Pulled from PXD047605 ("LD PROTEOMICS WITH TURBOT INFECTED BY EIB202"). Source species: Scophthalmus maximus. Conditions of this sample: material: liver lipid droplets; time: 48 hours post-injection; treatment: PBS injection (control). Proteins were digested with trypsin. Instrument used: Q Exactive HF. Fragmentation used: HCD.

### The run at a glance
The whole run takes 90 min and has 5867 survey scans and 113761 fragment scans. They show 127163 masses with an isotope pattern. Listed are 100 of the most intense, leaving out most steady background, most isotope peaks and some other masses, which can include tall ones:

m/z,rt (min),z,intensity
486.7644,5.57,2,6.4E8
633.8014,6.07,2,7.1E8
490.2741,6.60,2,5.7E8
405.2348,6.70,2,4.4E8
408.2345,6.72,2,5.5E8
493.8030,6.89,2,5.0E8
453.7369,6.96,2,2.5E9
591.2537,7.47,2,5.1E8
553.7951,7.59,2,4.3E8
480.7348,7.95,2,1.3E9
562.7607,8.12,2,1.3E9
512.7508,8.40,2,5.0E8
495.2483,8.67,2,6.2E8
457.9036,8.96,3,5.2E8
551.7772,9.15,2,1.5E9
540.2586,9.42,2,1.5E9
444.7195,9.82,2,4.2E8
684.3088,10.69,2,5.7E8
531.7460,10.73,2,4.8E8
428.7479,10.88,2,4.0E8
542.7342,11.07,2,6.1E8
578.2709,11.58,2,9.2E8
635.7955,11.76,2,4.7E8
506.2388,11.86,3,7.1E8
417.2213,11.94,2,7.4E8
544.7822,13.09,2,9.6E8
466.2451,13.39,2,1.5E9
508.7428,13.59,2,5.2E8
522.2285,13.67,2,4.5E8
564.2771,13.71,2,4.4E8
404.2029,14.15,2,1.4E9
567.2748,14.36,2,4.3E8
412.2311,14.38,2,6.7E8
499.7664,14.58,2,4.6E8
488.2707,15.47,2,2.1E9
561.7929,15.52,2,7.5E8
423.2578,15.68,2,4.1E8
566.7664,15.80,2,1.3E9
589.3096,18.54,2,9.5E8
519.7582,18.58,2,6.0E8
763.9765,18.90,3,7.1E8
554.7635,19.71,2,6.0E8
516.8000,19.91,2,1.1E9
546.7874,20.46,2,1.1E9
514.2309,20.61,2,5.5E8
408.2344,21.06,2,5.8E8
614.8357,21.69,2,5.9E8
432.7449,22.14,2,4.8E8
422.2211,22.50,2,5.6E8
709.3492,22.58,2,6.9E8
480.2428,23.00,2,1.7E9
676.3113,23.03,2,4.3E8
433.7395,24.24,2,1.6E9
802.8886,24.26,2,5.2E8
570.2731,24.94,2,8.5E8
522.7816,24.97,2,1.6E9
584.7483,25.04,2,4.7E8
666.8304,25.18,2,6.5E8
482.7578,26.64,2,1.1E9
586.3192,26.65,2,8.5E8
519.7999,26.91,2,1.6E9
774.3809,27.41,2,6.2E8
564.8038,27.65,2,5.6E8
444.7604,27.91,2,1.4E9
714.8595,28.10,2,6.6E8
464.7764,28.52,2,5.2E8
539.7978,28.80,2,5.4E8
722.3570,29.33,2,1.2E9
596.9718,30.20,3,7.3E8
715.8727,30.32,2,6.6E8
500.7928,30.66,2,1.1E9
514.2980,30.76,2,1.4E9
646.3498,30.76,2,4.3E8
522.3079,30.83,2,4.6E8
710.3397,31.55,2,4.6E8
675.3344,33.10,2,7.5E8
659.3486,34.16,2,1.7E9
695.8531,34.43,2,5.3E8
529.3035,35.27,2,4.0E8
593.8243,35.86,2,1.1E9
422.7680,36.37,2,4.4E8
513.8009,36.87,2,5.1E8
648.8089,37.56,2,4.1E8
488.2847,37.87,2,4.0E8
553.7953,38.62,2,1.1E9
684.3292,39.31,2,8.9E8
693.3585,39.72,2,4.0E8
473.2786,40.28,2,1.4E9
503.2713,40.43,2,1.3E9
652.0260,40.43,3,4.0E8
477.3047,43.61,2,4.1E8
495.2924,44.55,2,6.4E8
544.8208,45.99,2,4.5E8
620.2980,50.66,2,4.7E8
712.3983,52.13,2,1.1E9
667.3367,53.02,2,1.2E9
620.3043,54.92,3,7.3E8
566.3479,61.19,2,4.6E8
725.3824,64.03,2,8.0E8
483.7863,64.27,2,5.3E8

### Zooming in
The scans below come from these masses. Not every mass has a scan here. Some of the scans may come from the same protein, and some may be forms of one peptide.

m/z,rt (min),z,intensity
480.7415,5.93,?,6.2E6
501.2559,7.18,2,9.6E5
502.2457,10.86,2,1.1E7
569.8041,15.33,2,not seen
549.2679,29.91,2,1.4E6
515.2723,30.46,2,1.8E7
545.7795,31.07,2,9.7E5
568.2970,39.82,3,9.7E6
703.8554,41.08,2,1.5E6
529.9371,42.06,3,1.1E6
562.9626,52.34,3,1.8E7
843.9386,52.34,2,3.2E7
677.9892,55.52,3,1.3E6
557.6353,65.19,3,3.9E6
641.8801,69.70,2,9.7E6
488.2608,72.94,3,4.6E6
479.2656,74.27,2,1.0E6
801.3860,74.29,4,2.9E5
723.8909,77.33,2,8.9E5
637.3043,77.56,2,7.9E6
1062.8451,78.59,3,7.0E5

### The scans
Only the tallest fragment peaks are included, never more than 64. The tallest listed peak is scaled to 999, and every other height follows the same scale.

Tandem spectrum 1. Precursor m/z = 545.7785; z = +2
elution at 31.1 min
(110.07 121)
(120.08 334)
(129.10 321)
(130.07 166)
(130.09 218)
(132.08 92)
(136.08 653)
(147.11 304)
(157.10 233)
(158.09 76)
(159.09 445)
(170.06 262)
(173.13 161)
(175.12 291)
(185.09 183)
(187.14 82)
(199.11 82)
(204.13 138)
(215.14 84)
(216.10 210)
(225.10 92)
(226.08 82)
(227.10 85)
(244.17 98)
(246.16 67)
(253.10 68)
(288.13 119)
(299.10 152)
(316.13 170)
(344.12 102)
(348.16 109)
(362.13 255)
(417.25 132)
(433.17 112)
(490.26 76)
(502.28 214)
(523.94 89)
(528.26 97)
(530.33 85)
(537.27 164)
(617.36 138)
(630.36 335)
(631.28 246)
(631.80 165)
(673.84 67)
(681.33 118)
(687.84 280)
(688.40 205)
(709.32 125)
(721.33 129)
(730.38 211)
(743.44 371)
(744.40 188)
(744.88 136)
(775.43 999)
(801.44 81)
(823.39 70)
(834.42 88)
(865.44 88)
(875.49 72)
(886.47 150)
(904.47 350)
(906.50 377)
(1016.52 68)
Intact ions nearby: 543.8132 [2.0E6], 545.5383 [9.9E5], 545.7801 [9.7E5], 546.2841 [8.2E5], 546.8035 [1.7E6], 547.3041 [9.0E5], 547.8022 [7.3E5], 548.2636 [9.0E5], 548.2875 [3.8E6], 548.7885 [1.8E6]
Marked peaks:
  175.12 y1
  417.25 y3
  530.33 y4
  617.36 y5
  688.40 y6
  775.43 y7
  904.47 y8
  316.13 b2
  158.09 y1-17
  886.47 y8-18
  288.13 a2
  537.27 precursor-17^2
  159.09 immonium W
Call: WESASLLER
Match confidence: almost certain
Protein: Transcription elongation regulator 1 (tcerg1b, A0A8D3B9X8)

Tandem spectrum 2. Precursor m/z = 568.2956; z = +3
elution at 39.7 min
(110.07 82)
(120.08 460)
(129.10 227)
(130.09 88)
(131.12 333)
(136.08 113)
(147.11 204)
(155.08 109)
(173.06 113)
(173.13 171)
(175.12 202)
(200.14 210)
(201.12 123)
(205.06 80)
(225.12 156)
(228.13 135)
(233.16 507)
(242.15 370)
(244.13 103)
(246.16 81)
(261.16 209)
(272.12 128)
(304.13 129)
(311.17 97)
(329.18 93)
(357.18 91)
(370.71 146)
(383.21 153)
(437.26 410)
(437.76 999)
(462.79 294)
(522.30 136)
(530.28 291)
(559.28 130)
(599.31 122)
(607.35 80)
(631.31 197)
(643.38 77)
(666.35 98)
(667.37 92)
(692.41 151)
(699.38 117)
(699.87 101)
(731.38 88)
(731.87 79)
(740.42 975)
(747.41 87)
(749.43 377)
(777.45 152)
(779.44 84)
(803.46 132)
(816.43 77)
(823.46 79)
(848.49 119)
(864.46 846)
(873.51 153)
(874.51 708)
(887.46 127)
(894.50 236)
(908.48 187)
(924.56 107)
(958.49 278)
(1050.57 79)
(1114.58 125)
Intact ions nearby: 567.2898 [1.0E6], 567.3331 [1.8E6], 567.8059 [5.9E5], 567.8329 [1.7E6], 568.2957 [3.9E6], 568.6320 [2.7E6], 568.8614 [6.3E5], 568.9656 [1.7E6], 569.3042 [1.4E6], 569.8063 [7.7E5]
Marked peaks:
  175.12 y1
  246.16 y2
  383.21 y3
  530.28 y4
  643.38 y5
  740.42 y6
  370.71 y6^2
  887.46 y7
  958.49 y8
  1114.58 y10
  631.31 y11^2
  731.38 y13^2
  242.15 b2
  329.18 b3
  816.43 b8
  823.46 y7-64
  894.50 y8-64
  599.31 y11-64^2
  225.12 b2-17
  311.17 b3-18
  228.13 internal GVA
  304.13 internal M[Oxidation]GV
  110.07 immonium H
  120.08 immonium F
Call: LQSIM[Oxidation]GVAM[Oxidation]PLFHAR
Match confidence: almost certain
Protein: Acyltransferase (mogat3a, A0A8D2ZPL8)

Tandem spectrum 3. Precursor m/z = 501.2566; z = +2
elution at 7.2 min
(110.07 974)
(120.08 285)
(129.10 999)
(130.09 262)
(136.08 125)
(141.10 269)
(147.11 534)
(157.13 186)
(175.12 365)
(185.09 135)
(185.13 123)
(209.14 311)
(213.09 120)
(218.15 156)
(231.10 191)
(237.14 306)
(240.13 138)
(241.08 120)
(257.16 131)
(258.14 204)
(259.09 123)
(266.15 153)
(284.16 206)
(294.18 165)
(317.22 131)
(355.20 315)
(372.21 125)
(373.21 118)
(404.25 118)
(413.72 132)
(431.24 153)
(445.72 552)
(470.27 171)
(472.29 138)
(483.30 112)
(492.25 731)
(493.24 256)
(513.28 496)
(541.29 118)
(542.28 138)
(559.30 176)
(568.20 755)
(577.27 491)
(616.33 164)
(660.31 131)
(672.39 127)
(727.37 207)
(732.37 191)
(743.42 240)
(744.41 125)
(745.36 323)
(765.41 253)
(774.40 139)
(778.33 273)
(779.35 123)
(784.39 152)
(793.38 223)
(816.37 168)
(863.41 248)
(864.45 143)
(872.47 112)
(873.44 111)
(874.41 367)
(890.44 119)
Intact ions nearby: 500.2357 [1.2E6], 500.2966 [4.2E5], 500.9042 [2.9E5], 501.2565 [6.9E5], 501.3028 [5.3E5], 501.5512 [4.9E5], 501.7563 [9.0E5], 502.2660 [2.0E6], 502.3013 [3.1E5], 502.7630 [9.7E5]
Marked peaks:
  147.11 y1
  294.18 y2
  431.24 y3
  559.30 y4
  672.39 y5
  743.42 y6
  372.21 y6^2
  872.47 y7
  259.09 b2
  129.10 y1-18
  130.09 y1-17
  542.28 y4-17
  241.08 b2-18
  231.10 a2
  492.25 precursor-18^2
  110.07 immonium H
  120.08 immonium F
Call: EEAIQHFK
Match confidence: almost certain
Protein: Transcription elongation regulator 1 (tcerg1b, A0A8D3B9X8)

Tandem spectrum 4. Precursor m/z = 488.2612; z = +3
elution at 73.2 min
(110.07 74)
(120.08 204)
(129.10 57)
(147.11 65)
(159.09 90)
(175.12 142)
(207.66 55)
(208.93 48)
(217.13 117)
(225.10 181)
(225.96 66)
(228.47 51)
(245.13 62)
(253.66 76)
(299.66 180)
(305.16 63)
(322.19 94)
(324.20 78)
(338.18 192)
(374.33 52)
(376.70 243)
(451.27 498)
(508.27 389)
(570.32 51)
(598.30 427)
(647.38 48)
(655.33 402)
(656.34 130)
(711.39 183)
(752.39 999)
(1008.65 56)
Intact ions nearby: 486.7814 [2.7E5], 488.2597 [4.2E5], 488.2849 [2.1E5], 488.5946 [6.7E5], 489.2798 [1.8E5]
Marked peaks:
  175.12 y1
  322.19 y2
  508.27 y3
  655.33 y4
  752.39 y5
  376.70 y5^2
  225.10 b2
  338.18 b3
  451.27 b4
  598.30 b5
  299.66 b5^2
  711.39 b6
  305.16 y2-17
  217.13 b4-18^2
  647.38 b6-64
  245.13 internal PF
  110.07 immonium H
  120.08 immonium F
  159.09 immonium W
Call: SHLLM[Oxidation]LPFWFR
Match confidence: almost certain
Protein: Acyltransferase (mogat3a, A0A8D2ZPL8)

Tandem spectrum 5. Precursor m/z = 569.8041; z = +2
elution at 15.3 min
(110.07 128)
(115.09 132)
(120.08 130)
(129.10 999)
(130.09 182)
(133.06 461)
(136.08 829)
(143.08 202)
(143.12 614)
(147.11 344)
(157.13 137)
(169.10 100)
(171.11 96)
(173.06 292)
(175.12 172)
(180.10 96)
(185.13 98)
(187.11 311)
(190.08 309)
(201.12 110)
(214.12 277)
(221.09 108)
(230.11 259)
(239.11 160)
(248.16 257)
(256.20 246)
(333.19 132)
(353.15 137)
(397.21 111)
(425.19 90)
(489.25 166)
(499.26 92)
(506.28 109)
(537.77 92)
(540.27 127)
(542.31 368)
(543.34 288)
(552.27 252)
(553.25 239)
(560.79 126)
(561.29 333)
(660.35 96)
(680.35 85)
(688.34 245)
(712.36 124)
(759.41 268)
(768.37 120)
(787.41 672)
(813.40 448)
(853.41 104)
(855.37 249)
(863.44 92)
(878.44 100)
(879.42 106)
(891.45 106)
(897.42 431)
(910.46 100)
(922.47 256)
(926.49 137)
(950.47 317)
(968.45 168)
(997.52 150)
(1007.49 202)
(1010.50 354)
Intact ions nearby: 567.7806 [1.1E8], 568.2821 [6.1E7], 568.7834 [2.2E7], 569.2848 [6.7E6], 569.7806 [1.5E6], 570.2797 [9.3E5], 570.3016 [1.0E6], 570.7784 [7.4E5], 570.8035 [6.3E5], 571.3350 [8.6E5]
Marked peaks:
  147.11 y1
  248.16 y2
  540.27 y4
  768.37 y6
  897.42 y7
  1010.50 y8
  891.45 b7
  129.10 y1-18
  130.09 y1-17
  561.29 precursor-17^2
  136.08 immonium Y
Call: KLELDYETK
Match confidence: almost certain
Protein: Wbp11/ELF5/Saf1 N-terminal domain-containing protein (F2P81_014676, A0A6A4SB12)

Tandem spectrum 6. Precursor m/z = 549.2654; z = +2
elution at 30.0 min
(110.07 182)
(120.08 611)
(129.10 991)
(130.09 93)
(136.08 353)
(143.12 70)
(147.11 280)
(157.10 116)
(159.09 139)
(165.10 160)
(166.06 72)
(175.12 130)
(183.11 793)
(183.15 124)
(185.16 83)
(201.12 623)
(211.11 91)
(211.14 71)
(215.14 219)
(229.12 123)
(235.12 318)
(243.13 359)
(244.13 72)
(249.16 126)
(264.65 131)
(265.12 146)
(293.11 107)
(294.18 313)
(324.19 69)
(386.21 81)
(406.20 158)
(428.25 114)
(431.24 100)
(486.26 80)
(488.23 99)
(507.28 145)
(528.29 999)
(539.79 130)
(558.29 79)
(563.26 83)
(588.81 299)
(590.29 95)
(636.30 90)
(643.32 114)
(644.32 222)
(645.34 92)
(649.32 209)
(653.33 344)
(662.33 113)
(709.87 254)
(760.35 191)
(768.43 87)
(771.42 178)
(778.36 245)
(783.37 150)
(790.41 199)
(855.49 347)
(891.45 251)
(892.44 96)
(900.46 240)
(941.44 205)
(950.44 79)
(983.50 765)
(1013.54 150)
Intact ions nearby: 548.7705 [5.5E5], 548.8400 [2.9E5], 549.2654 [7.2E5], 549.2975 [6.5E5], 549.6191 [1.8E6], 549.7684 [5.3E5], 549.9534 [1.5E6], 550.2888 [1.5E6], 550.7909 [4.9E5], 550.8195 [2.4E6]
Marked peaks:
  147.11 y1
  636.30 y5
  783.37 y6
  941.44 y8
  157.10 b2
  244.13 b3
  130.09 y1-17
  129.10 a2
  120.08 immonium F
  159.09 immonium W
Call: GVSAFSTWDK
Match confidence: almost certain
Protein: Transcription elongation regulator 1 (tcerg1b, A0A8D3B9X8)
Probable co-eluting peptide: EVIEYLEKDPHFK/3 at m/z 549.62, with b2 229.12, y2 294.18, y3 431.24, y4 528.29, y5 643.32, y6 771.42, y7 900.46, y8 1013.54

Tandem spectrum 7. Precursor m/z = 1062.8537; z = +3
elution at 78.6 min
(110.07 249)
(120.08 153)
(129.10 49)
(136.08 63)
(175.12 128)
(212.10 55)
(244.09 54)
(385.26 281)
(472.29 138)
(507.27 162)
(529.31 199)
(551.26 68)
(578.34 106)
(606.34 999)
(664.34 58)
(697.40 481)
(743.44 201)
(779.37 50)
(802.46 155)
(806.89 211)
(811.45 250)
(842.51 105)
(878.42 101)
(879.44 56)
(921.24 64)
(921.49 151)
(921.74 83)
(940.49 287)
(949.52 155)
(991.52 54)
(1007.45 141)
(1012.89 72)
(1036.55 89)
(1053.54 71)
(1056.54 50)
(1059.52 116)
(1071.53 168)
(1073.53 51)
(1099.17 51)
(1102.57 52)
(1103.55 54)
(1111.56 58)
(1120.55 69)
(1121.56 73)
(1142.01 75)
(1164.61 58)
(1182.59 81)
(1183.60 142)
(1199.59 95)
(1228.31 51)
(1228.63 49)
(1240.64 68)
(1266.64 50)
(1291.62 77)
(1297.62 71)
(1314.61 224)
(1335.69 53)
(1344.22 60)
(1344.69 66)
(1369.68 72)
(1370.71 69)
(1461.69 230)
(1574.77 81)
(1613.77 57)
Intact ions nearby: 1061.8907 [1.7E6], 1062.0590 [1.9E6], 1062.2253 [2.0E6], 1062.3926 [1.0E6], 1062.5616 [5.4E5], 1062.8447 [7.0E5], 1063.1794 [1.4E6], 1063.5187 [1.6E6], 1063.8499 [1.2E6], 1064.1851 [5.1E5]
Marked peaks:
  175.12 y1
  385.26 y3
  472.29 y4
  529.31 y5
  697.40 y7
  811.45 y8
  940.49 y9
  1071.53 y10
  1199.59 y11
  1314.61 y12
  1461.69 y13
  1574.77 y14
  507.27 b5
  606.34 b6
  802.46 b8
  949.52 b9
  1036.55 b10
  1240.64 b12
  1369.68 b13
  806.89 b15^2
  779.37 y14-17^2
  578.34 a6
  212.10 internal NP
  244.09 internal EN
  110.07 immonium H
  120.08 immonium F
Call: HGAQLVPVFSFGENELFDQMENPAGSPLR
Match confidence: almost certain
Protein: Acyltransferase (mogat3a, A0A8D2ZPL8)

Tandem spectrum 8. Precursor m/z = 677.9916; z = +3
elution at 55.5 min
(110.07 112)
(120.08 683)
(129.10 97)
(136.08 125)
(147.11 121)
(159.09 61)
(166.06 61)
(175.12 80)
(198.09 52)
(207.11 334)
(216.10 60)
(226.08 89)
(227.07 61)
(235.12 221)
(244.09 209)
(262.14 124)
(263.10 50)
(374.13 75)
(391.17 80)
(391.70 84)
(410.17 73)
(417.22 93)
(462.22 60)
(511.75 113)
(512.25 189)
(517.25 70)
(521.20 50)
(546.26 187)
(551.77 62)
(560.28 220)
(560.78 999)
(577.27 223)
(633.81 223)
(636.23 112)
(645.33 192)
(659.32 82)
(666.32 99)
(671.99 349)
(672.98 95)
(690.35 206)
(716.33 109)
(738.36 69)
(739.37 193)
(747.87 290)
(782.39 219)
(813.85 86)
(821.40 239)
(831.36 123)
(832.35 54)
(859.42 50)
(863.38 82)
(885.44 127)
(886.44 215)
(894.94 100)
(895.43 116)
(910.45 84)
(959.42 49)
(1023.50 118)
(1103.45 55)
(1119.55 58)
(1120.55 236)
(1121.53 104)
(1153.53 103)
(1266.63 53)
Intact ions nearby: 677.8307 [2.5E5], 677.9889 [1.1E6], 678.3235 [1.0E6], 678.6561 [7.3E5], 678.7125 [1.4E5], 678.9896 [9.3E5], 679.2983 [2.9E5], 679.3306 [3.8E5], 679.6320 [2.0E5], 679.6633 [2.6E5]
Marked peaks:
  175.12 y1
  417.22 y4
  546.26 y5
  645.33 y6
  782.39 y7
  391.70 y7^2
  910.45 y8
  1153.53 y10
  577.27 y10^2
  1266.63 y11
  633.81 y11^2
  690.35 y12^2
  747.87 y13^2
  821.40 y14^2
  894.94 y15^2
  244.09 b2
  226.08 b2-18
  227.07 b2-17
  374.13 b3-17
  521.20 b4-17
  636.23 b5-17
  216.10 a2
  671.99 precursor-18^3
  263.10 internal DF
  410.17 internal DFF
  110.07 immonium H
  120.08 immonium F
Call: QDFFDLLNEQHVEGGQR
Match confidence: almost certain
Protein: Transcription elongation regulator 1 (tcerg1b, A0A8D3B9X8)

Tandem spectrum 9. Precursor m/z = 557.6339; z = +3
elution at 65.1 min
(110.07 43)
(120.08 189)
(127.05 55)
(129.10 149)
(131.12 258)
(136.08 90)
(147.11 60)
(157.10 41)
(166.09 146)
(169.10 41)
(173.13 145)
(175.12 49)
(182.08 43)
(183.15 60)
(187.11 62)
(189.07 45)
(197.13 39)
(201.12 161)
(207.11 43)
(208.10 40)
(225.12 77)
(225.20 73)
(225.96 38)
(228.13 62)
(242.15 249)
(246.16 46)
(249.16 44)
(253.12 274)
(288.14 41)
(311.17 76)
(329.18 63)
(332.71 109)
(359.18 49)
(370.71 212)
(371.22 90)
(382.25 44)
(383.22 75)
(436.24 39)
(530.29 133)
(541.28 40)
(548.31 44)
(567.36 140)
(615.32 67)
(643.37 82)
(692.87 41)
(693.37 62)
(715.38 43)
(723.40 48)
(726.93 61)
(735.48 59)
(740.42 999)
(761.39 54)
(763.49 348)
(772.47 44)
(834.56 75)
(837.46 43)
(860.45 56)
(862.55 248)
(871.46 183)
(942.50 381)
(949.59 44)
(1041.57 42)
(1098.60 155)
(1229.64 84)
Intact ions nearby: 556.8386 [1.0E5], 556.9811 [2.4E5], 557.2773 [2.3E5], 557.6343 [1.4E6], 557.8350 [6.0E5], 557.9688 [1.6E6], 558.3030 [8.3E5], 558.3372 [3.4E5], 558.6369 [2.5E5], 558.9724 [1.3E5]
Compared with scan 2, the neutral mass is about 31.99 Da lighter. The peaks in common include scan 2's b3, y1, y2, y3, y4, y5, y6 and y6^2. Moved by the same mass, divided by the ion's charge: that scan's y11^2 to 615.32, y13^2 to 715.38.
Marked peaks:
  175.12 y1
  246.16 y2
  383.22 y3
  530.29 y4
  643.37 y5
  740.42 y6
  370.71 y6^2
  871.46 y7
  436.24 y7^2
  942.50 y8
  1041.57 y9
  1098.60 y10
  1229.64 y11
  615.32 y11^2
  715.38 y13^2
  242.15 b2
  329.18 b3
  723.40 y6-17
  541.28 y10-17^2
  225.12 b2-17
  311.17 b3-18
  129.10 internal GV-28
  157.10 internal GV
  173.13 internal SI-28
  189.07 internal MG
  201.12 internal SI
  228.13 internal GVA
  288.14 internal MGV
  359.18 internal MGVA
  110.07 immonium H
  120.08 immonium F
Call: LQSIMGVAMPLFHAR
Match confidence: almost certain
Protein: Acyltransferase (mogat3a, A0A8D2ZPL8)

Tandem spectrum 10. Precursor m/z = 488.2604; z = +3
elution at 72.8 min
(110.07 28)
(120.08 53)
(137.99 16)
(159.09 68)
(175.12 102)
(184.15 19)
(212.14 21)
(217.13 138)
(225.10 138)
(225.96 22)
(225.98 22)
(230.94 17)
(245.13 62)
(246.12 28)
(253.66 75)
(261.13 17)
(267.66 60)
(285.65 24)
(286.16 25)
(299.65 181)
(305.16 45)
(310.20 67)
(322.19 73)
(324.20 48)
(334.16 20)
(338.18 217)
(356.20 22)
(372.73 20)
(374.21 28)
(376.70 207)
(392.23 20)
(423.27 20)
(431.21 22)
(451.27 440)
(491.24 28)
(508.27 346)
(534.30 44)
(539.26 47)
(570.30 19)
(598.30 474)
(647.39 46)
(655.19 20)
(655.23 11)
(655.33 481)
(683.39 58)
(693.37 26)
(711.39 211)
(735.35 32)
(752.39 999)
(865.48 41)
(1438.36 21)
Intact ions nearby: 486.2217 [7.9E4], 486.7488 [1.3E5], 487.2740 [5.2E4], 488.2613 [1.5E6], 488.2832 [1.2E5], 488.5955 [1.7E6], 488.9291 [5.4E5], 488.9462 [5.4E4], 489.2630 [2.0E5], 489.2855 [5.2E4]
Same precursor as scan 4 and at about the same time. The peaks in common include that scan's b5^2, b6, y1, y2, y3, y4, y5 and y5^2.
Marked peaks:
  175.12 y1
  322.19 y2
  508.27 y3
  655.33 y4
  752.39 y5
  376.70 y5^2
  865.48 y6
  225.10 b2
  338.18 b3
  451.27 b4
  598.30 b5
  299.65 b5^2
  711.39 b6
  356.20 b6^2
  305.16 y2-17
  491.24 y3-17
  246.12 y3-17^2
  735.35 y5-17
  217.13 b4-18^2
  534.30 b5-64
  647.39 b6-64
  693.37 b6-18
  423.27 a4
  683.39 a6
  245.13 internal PF
  261.13 internal LM[Oxidation]
  334.16 internal FW
  374.21 internal LLM[Oxidation]
  431.21 internal PFW
  110.07 immonium H
  120.08 immonium F
  159.09 immonium W
Call: SHLLM[Oxidation]LPFWFR
Match confidence: almost certain
Protein: Acyltransferase (mogat3a, A0A8D2ZPL8)

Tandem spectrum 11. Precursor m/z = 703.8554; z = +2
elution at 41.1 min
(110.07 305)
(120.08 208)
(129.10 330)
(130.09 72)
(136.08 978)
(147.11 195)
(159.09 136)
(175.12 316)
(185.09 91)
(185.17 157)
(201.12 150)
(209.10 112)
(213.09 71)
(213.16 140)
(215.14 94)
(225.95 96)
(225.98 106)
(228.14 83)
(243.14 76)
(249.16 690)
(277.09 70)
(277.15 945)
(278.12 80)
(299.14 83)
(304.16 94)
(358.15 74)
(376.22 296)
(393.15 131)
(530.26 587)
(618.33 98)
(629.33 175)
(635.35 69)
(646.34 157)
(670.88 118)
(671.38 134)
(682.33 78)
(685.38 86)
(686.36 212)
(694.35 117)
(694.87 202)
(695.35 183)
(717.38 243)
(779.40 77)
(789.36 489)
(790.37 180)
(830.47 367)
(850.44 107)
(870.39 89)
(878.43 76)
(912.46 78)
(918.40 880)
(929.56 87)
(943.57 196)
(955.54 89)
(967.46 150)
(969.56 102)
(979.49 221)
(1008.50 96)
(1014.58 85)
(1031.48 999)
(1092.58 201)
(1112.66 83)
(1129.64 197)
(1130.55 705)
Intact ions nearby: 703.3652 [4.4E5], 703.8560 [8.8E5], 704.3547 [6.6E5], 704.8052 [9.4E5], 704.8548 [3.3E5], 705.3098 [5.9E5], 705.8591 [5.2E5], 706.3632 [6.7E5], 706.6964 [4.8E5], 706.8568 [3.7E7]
Marked peaks:
  175.12 y1
  304.16 y2
  530.26 y4
  629.33 y5
  789.36 y6
  918.40 y7
  1031.48 y8
  1130.55 y9
  277.15 b2
  376.22 b3
  249.16 a2
  185.17 internal LV-28
  213.16 internal LV
  215.14 internal LE-28
  243.14 internal LE
  136.08 immonium Y
Call: YLVLEC[Carbamidomethyl]VPEER
Match confidence: almost certain
Protein: Transcription elongation regulator 1 (tcerg1b, A0A8D3B9X8)

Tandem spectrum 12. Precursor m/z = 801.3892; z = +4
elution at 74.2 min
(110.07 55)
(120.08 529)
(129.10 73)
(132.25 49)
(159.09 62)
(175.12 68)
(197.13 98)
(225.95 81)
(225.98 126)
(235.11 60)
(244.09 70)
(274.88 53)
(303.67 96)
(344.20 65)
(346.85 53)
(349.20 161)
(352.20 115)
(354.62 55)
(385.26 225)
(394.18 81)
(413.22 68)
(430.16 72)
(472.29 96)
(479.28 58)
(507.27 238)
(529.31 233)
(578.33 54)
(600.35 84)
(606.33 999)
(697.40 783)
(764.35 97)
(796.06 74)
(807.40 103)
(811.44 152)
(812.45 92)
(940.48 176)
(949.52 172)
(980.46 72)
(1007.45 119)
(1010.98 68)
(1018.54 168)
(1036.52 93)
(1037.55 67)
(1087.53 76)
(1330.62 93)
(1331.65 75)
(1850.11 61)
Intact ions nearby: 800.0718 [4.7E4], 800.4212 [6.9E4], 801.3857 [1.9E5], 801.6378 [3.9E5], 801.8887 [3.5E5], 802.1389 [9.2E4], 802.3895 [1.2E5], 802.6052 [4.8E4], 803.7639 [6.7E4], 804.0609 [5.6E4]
Relative to scan 7, this peptide measures about 15.99 Da heavier. Shared peaks include scan 7's b9, y1, y3, y4, y5, y7, y8 and y9. Shifted by that mass: that scan's y10 to 1087.53, y12 to 1330.62.
Marked peaks:
  175.12 y1
  385.26 y3
  472.29 y4
  529.31 y5
  600.35 y6
  697.40 y7
  349.20 y7^2
  811.44 y8
  940.48 y9
  1087.53 y10
  1330.62 y12
  394.18 b4
  507.27 b5
  606.33 b6
  303.67 b6^2
  352.20 b7^2
  949.52 b9
  1018.54 b10-18
  197.13 internal VP
  235.11 internal FS
  244.09 internal EN
  344.20 internal PVF
  430.16 internal GENE
  110.07 immonium H
  120.08 immonium F
Call: HGAQLVPVFSFGENELFDQM[Oxidation]ENPAGSPLR
Match confidence: almost certain
Protein: Acyltransferase (mogat3a, A0A8D2ZPL8)

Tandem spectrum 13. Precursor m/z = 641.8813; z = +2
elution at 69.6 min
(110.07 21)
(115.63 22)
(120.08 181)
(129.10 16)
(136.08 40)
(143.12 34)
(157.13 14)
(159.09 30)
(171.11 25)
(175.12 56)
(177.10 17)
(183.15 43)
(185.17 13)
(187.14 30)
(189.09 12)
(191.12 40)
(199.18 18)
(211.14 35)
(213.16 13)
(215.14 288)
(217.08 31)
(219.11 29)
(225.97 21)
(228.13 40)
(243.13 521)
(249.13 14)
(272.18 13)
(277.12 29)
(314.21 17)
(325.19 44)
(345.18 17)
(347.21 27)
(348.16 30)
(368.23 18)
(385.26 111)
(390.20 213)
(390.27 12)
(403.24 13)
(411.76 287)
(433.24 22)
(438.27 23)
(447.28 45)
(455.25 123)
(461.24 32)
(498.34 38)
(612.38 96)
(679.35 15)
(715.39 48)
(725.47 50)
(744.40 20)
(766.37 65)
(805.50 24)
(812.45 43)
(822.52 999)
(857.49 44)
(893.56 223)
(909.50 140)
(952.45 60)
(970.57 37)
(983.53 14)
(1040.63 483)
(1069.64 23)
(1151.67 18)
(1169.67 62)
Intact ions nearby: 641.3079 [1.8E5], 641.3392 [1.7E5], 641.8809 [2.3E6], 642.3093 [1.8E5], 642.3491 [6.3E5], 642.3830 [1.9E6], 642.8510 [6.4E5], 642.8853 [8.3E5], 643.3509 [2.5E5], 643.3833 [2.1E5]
Marked peaks:
  175.12 y1
  385.26 y3
  498.34 y4
  612.38 y5
  725.47 y6
  822.52 y7
  411.76 y7^2
  893.56 y8
  447.28 y8^2
  1040.63 y9
  1169.67 y10
  243.13 b2
  390.20 b3
  461.24 b4
  368.23 y3-17
  805.50 y7-17
  215.14 a2
  433.24 a4
  183.15 internal PL-28
  191.12 internal FA-28
  211.14 internal PL
  219.11 internal FA
  228.13 internal LN
  249.13 internal EF-28
  277.12 internal EF
  325.19 internal PLN
  348.16 internal EFA
  438.27 internal PLNI
  120.08 immonium F
Call: IEFAPLNIPLR
Match confidence: almost certain
Protein: Acyltransferase (mogat3a, A0A8D2ZPL8)

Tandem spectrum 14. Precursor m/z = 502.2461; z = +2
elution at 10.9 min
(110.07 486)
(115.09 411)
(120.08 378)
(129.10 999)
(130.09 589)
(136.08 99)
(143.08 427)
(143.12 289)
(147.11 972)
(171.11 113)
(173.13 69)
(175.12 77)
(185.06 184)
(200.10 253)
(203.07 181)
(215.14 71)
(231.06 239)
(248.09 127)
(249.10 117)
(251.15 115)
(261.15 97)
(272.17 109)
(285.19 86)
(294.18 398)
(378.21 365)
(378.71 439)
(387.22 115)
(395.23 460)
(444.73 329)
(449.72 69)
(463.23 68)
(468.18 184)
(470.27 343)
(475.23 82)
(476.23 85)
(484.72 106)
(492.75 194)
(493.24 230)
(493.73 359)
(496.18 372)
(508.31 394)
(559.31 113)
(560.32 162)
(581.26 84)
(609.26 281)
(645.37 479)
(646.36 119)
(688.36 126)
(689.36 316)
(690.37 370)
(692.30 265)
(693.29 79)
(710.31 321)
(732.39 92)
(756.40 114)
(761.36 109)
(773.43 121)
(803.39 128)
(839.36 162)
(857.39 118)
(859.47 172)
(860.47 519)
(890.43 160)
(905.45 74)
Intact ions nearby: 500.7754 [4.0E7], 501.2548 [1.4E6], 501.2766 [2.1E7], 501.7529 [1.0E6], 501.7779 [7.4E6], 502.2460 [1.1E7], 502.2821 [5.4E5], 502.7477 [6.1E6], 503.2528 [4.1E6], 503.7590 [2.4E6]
Marked peaks:
  147.11 y1
  294.18 y2
  395.23 y3
  508.31 y4
  645.37 y5
  773.43 y6
  387.22 y6^2
  444.73 y7^2
  231.06 b2
  496.18 b4
  609.26 b5
  710.31 b6
  857.39 b7
  129.10 y1-18
  130.09 y1-17
  756.40 y6-17
  378.21 y6-18^2
  378.71 y6-17^2
  692.30 b6-18
  693.29 b6-17
  839.36 b7-18
  203.07 a2
  468.18 a4
  493.24 precursor-18^2
  493.73 precursor-17^2
  215.14 internal LT
  251.15 internal HL
  110.07 immonium H
  120.08 immonium F
Call: DDQHLTFK
Match confidence: almost certain
Protein: Acyltransferase (mogat3a, A0A8D2ZPL8)

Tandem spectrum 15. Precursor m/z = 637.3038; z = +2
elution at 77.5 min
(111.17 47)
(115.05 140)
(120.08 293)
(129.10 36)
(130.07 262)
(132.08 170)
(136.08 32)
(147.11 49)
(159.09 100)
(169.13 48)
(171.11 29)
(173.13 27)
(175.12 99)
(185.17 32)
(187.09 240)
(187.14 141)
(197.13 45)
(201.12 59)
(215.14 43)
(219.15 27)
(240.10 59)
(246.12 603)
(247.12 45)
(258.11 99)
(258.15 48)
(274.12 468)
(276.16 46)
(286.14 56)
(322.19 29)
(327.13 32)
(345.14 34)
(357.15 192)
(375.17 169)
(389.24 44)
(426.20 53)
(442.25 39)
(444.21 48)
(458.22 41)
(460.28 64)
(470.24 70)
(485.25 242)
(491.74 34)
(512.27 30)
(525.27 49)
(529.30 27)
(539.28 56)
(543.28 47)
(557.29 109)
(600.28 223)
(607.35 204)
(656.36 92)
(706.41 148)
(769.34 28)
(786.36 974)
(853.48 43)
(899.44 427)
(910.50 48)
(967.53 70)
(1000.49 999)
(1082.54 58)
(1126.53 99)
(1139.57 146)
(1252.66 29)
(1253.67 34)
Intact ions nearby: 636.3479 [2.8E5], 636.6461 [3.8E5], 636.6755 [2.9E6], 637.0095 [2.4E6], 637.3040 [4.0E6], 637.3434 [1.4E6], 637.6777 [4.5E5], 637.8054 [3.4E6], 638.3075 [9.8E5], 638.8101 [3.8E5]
Marked peaks:
  175.12 y1
  322.19 y2
  485.25 y3
  600.28 y4
  786.36 y5
  899.44 y6
  1000.49 y7
  274.12 b2
  375.17 b3
  769.34 y5-17
  491.74 y7-18^2
  357.15 b3-18
  470.24 b4-18
  246.12 a2
  187.14 internal TI-28
  197.13 internal TI-18
  215.14 internal TI
  120.08 immonium F
  136.08 immonium Y
  159.09 immonium W
Call: SWTIWDYFR
Match confidence: almost certain
Protein: Acyltransferase (mogat3a, A0A8D2ZPL8)
Probable co-eluting peptide: LSAGEVVIGDGGFVFALEK/3 at m/z 636.68, with y1 147.11, b2 201.12, y2 276.16, y3 389.24, b5 458.22, y4 460.28, b6 557.29, y5 607.35, b7 656.36, y6 706.41, y7 853.48, y8 910.50, y9 967.53, y11 1139.57, y12 1252.66

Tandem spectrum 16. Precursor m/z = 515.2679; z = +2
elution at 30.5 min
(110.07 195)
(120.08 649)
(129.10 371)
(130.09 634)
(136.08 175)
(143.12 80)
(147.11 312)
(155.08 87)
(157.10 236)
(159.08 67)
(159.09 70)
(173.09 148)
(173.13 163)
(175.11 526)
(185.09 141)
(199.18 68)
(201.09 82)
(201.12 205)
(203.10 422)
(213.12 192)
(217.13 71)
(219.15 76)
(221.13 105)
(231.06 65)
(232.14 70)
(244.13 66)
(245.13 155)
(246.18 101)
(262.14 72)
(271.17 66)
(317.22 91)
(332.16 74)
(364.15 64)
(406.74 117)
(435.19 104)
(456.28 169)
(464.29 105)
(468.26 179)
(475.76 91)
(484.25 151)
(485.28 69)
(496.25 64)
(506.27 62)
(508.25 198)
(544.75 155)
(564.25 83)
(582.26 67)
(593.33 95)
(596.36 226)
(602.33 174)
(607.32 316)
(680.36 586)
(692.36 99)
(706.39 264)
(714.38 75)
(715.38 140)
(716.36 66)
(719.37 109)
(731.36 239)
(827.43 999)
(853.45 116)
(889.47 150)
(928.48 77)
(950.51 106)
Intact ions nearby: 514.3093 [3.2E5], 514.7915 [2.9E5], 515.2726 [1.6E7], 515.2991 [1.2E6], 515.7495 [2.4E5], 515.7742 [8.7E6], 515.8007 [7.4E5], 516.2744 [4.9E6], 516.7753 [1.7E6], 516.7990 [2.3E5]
Marked peaks:
  147.11 y1
  246.18 y2
  317.22 y3
  464.29 y4
  593.33 y5
  680.36 y6
  827.43 y7
  928.48 y8
  203.10 b2
  129.10 y1-18
  130.09 y1-17
  185.09 b2-18
  332.16 b3-18
  175.11 a2
  506.27 precursor-18^2
  364.15 internal FSE
  435.19 internal SEFA
  120.08 immonium F
Call: TTFSEFAVK
Match confidence: almost certain
Protein: Transcription elongation regulator 1 (tcerg1b, A0A8D3B9X8)
Probable co-eluting peptide: RVPDKPFVVFEGR/3 at m/z 515.96, with y2 232.14, b4 468.26, y4 508.25, b5 596.36, y5 607.32, y6 706.39, y7 853.45, y8 950.51

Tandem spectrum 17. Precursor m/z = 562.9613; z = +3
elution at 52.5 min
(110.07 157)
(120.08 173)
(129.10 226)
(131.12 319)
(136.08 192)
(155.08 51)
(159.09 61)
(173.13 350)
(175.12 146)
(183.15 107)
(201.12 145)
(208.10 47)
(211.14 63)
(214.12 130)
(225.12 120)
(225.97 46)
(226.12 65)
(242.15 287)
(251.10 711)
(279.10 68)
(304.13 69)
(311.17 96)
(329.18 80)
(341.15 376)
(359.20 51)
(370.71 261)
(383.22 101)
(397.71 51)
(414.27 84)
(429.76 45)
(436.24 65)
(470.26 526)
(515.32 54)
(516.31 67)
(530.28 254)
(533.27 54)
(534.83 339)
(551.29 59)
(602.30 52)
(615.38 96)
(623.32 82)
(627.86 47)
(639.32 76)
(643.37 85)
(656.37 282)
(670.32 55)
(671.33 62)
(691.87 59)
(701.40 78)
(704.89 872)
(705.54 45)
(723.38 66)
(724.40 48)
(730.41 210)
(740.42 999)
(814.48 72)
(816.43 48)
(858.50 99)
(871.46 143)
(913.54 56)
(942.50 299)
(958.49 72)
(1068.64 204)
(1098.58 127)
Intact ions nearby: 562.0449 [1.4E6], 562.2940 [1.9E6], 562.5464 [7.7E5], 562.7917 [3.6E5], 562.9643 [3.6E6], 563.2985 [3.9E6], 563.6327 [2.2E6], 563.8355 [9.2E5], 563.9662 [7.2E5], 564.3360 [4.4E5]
Compared with scan 2, this peptide measures about 16.00 Da lighter. Recurring here: scan 2's b3, b8, y1, y3, y4, y5, y6 and y6^2. Shifted by that mass, divided by the ion's charge: that scan's y7 to 871.46, y8 to 942.50, y10 to 1098.58, y11^2 to 623.32.
Marked peaks:
  175.12 y1
  383.22 y3
  530.28 y4
  643.37 y5
  740.42 y6
  370.71 y6^2
  871.46 y7
  942.50 y8
  1098.58 y10
  623.32 y11^2
  242.15 b2
  329.18 b3
  816.43 b8
  225.12 b2-17
  311.17 b3-18
  304.13 internal M[Oxidation]GV
  110.07 immonium H
  120.08 immonium F
Call: LQSIM[Oxidation]GVAMPLFHAR
Match confidence: highly likely
Protein: Acyltransferase (mogat3a, A0A8D2ZPL8)

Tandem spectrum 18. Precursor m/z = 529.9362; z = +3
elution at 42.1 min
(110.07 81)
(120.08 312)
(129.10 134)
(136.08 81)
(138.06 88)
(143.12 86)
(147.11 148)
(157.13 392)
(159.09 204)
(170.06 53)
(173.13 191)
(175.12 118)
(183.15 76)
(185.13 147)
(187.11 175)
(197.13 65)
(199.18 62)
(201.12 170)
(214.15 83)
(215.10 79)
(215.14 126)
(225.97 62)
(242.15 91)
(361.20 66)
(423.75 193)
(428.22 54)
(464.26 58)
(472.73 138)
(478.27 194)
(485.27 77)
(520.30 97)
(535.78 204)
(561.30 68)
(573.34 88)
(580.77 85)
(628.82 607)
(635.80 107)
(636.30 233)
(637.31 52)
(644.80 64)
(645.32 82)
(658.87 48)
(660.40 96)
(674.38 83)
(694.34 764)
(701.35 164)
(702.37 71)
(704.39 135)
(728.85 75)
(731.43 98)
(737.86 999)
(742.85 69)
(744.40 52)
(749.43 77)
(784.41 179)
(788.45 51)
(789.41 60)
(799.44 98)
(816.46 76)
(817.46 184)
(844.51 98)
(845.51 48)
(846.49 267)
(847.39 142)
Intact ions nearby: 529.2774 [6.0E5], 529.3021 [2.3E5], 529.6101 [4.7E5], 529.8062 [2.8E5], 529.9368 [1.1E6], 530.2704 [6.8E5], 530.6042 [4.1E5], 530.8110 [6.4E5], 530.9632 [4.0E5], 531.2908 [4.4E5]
Marked peaks:
  175.12 y1
  702.37 y6
  799.44 y7
  478.27 y8^2
  535.78 y9^2
  628.82 y10^2
  694.34 y11^2
  737.86 y12^2
  201.12 b2
  728.85 y12-18^2
  173.13 a2
  159.09 immonium W
Call: LSMWDRPEELVGR
Match confidence: almost certain
Protein: Transcription elongation regulator 1 (tcerg1b, A0A8D3B9X8)

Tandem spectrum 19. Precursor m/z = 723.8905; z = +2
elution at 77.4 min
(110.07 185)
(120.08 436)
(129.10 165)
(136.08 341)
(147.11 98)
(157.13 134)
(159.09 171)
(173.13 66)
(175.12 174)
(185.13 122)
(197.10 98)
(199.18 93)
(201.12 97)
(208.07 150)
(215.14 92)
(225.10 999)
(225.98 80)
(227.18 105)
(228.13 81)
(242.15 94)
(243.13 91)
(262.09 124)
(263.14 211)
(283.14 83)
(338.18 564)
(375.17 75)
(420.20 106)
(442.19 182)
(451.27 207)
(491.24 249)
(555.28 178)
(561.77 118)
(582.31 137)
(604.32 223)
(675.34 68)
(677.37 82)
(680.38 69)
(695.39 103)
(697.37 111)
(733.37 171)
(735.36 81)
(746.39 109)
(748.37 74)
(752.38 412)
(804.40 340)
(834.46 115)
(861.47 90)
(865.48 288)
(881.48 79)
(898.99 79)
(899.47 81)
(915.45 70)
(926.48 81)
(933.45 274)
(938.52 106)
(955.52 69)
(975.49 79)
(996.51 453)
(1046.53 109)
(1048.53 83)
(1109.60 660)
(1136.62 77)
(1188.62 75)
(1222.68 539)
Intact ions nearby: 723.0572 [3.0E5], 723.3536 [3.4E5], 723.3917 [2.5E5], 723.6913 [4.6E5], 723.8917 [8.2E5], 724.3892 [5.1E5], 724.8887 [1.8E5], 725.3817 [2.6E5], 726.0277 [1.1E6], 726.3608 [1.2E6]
Compared with scan 10, this peptide measures about 15.99 Da lighter. Recurring here: that scan's b2, b3, b4, y1, y5 and y6. Moved by the same mass: that scan's b5 to 582.31, b6 to 695.39.
Marked peaks:
  175.12 y1
  752.38 y5
  865.48 y6
  996.51 y7
  1109.60 y8
  1222.68 y9
  680.38 y10^2
  225.10 b2
  338.18 b3
  451.27 b4
  582.31 b5
  695.39 b6
  491.24 y3-17
  735.36 y5-17
  677.37 b6-18
  197.10 a2
  199.18 internal LL-28
  227.18 internal LL
  110.07 immonium H
  120.08 immonium F
  159.09 immonium W
Call: SHLLMLPFWFR
Match confidence: almost certain
Protein: Acyltransferase (mogat3a, A0A8D2ZPL8)

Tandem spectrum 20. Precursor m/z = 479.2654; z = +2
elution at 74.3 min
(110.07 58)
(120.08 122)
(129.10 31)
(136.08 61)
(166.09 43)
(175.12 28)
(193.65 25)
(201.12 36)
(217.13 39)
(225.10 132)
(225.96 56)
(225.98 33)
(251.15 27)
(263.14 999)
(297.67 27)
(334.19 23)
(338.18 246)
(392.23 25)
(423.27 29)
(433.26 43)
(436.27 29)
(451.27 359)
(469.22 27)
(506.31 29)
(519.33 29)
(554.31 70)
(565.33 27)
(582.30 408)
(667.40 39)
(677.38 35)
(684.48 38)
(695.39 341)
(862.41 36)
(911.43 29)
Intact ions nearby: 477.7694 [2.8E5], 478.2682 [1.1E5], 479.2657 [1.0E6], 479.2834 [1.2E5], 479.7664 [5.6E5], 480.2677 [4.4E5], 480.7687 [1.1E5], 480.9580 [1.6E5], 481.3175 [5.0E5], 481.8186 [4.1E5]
Compared with scan 19, the neutral mass is about 489.25 Da lighter. Shared peaks include scan 19's b2, b3, b4, b5 and b6. Shifted by that mass: scan 19's y5 to 263.14 (y2 here).
Marked peaks:
  166.09 y1
  263.14 y2
  225.10 b2
  338.18 b3
  451.27 b4
  582.30 b5
  695.39 b6
  433.26 b4-18
  217.13 b4-18^2
  677.38 b6-18
  423.27 a4
  554.31 a5
  667.40 a6
  251.15 internal HL
  110.07 immonium H
  120.08 immonium F
Call: SHLLMLPF
Match confidence: almost certain
Protein: Acyltransferase (mogat3a, A0A8D2ZPL8)

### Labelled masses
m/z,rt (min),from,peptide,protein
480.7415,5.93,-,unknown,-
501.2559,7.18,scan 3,EEAIQHFK,tcerg1b
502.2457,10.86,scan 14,DDQHLTFK,mogat3a
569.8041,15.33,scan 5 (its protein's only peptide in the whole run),KLELDYETK,Wbp11/ELF5/Saf1 N-terminal domain-containing protein (A0A6A4SB12) (rests on one peptide)
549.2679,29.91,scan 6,GVSAFSTWDK,tcerg1b
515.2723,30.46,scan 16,TTFSEFAVK,tcerg1b
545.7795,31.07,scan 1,WESASLLER,tcerg1b
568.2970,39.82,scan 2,LQSIM[Oxidation]GVAM[Oxidation]PLFHAR,mogat3a
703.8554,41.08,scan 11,YLVLEC[Carbamidomethyl]VPEER,tcerg1b
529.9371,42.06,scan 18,LSMWDRPEELVGR,tcerg1b
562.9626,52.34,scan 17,LQSIM[Oxidation]GVAMPLFHAR,mogat3a
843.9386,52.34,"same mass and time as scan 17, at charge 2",LQSIM[Oxidation]GVAMPLFHAR,mogat3a
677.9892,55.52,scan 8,QDFFDLLNEQHVEGGQR,tcerg1b
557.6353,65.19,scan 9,LQSIMGVAMPLFHAR,mogat3a
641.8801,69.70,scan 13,IEFAPLNIPLR,mogat3a
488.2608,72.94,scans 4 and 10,SHLLM[Oxidation]LPFWFR,mogat3a
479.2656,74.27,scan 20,SHLLMLPF,mogat3a
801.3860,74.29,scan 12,HGAQLVPVFSFGENELFDQM[Oxidation]ENPAGSPLR,mogat3a
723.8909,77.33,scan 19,SHLLMLPFWFR,mogat3a
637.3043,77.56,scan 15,SWTIWDYFR,mogat3a
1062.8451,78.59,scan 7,HGAQLVPVFSFGENELFDQMENPAGSPLR,mogat3a

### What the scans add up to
- Scans 1, 3, 6, 8, 11, 16 and 18: 7 peptides of Transcription elongation regulator 1 (tcerg1b, A0A8D3B9X8). These scans cover residues 539-551, 660-669, 731-739, 783-799, 883-890, 917-925 and 1043-1053 of its 1084 residues.
- Scans 2, 4, 7, 9, 10, 12, 13, 14, 15, 17, 19 and 20: 7 peptides of Acyltransferase (mogat3a, A0A8D2ZPL8). These scans cover residues 3-13, 77-85, 139-149, 218-246, 252-266 and 329-336 of its 336 residues.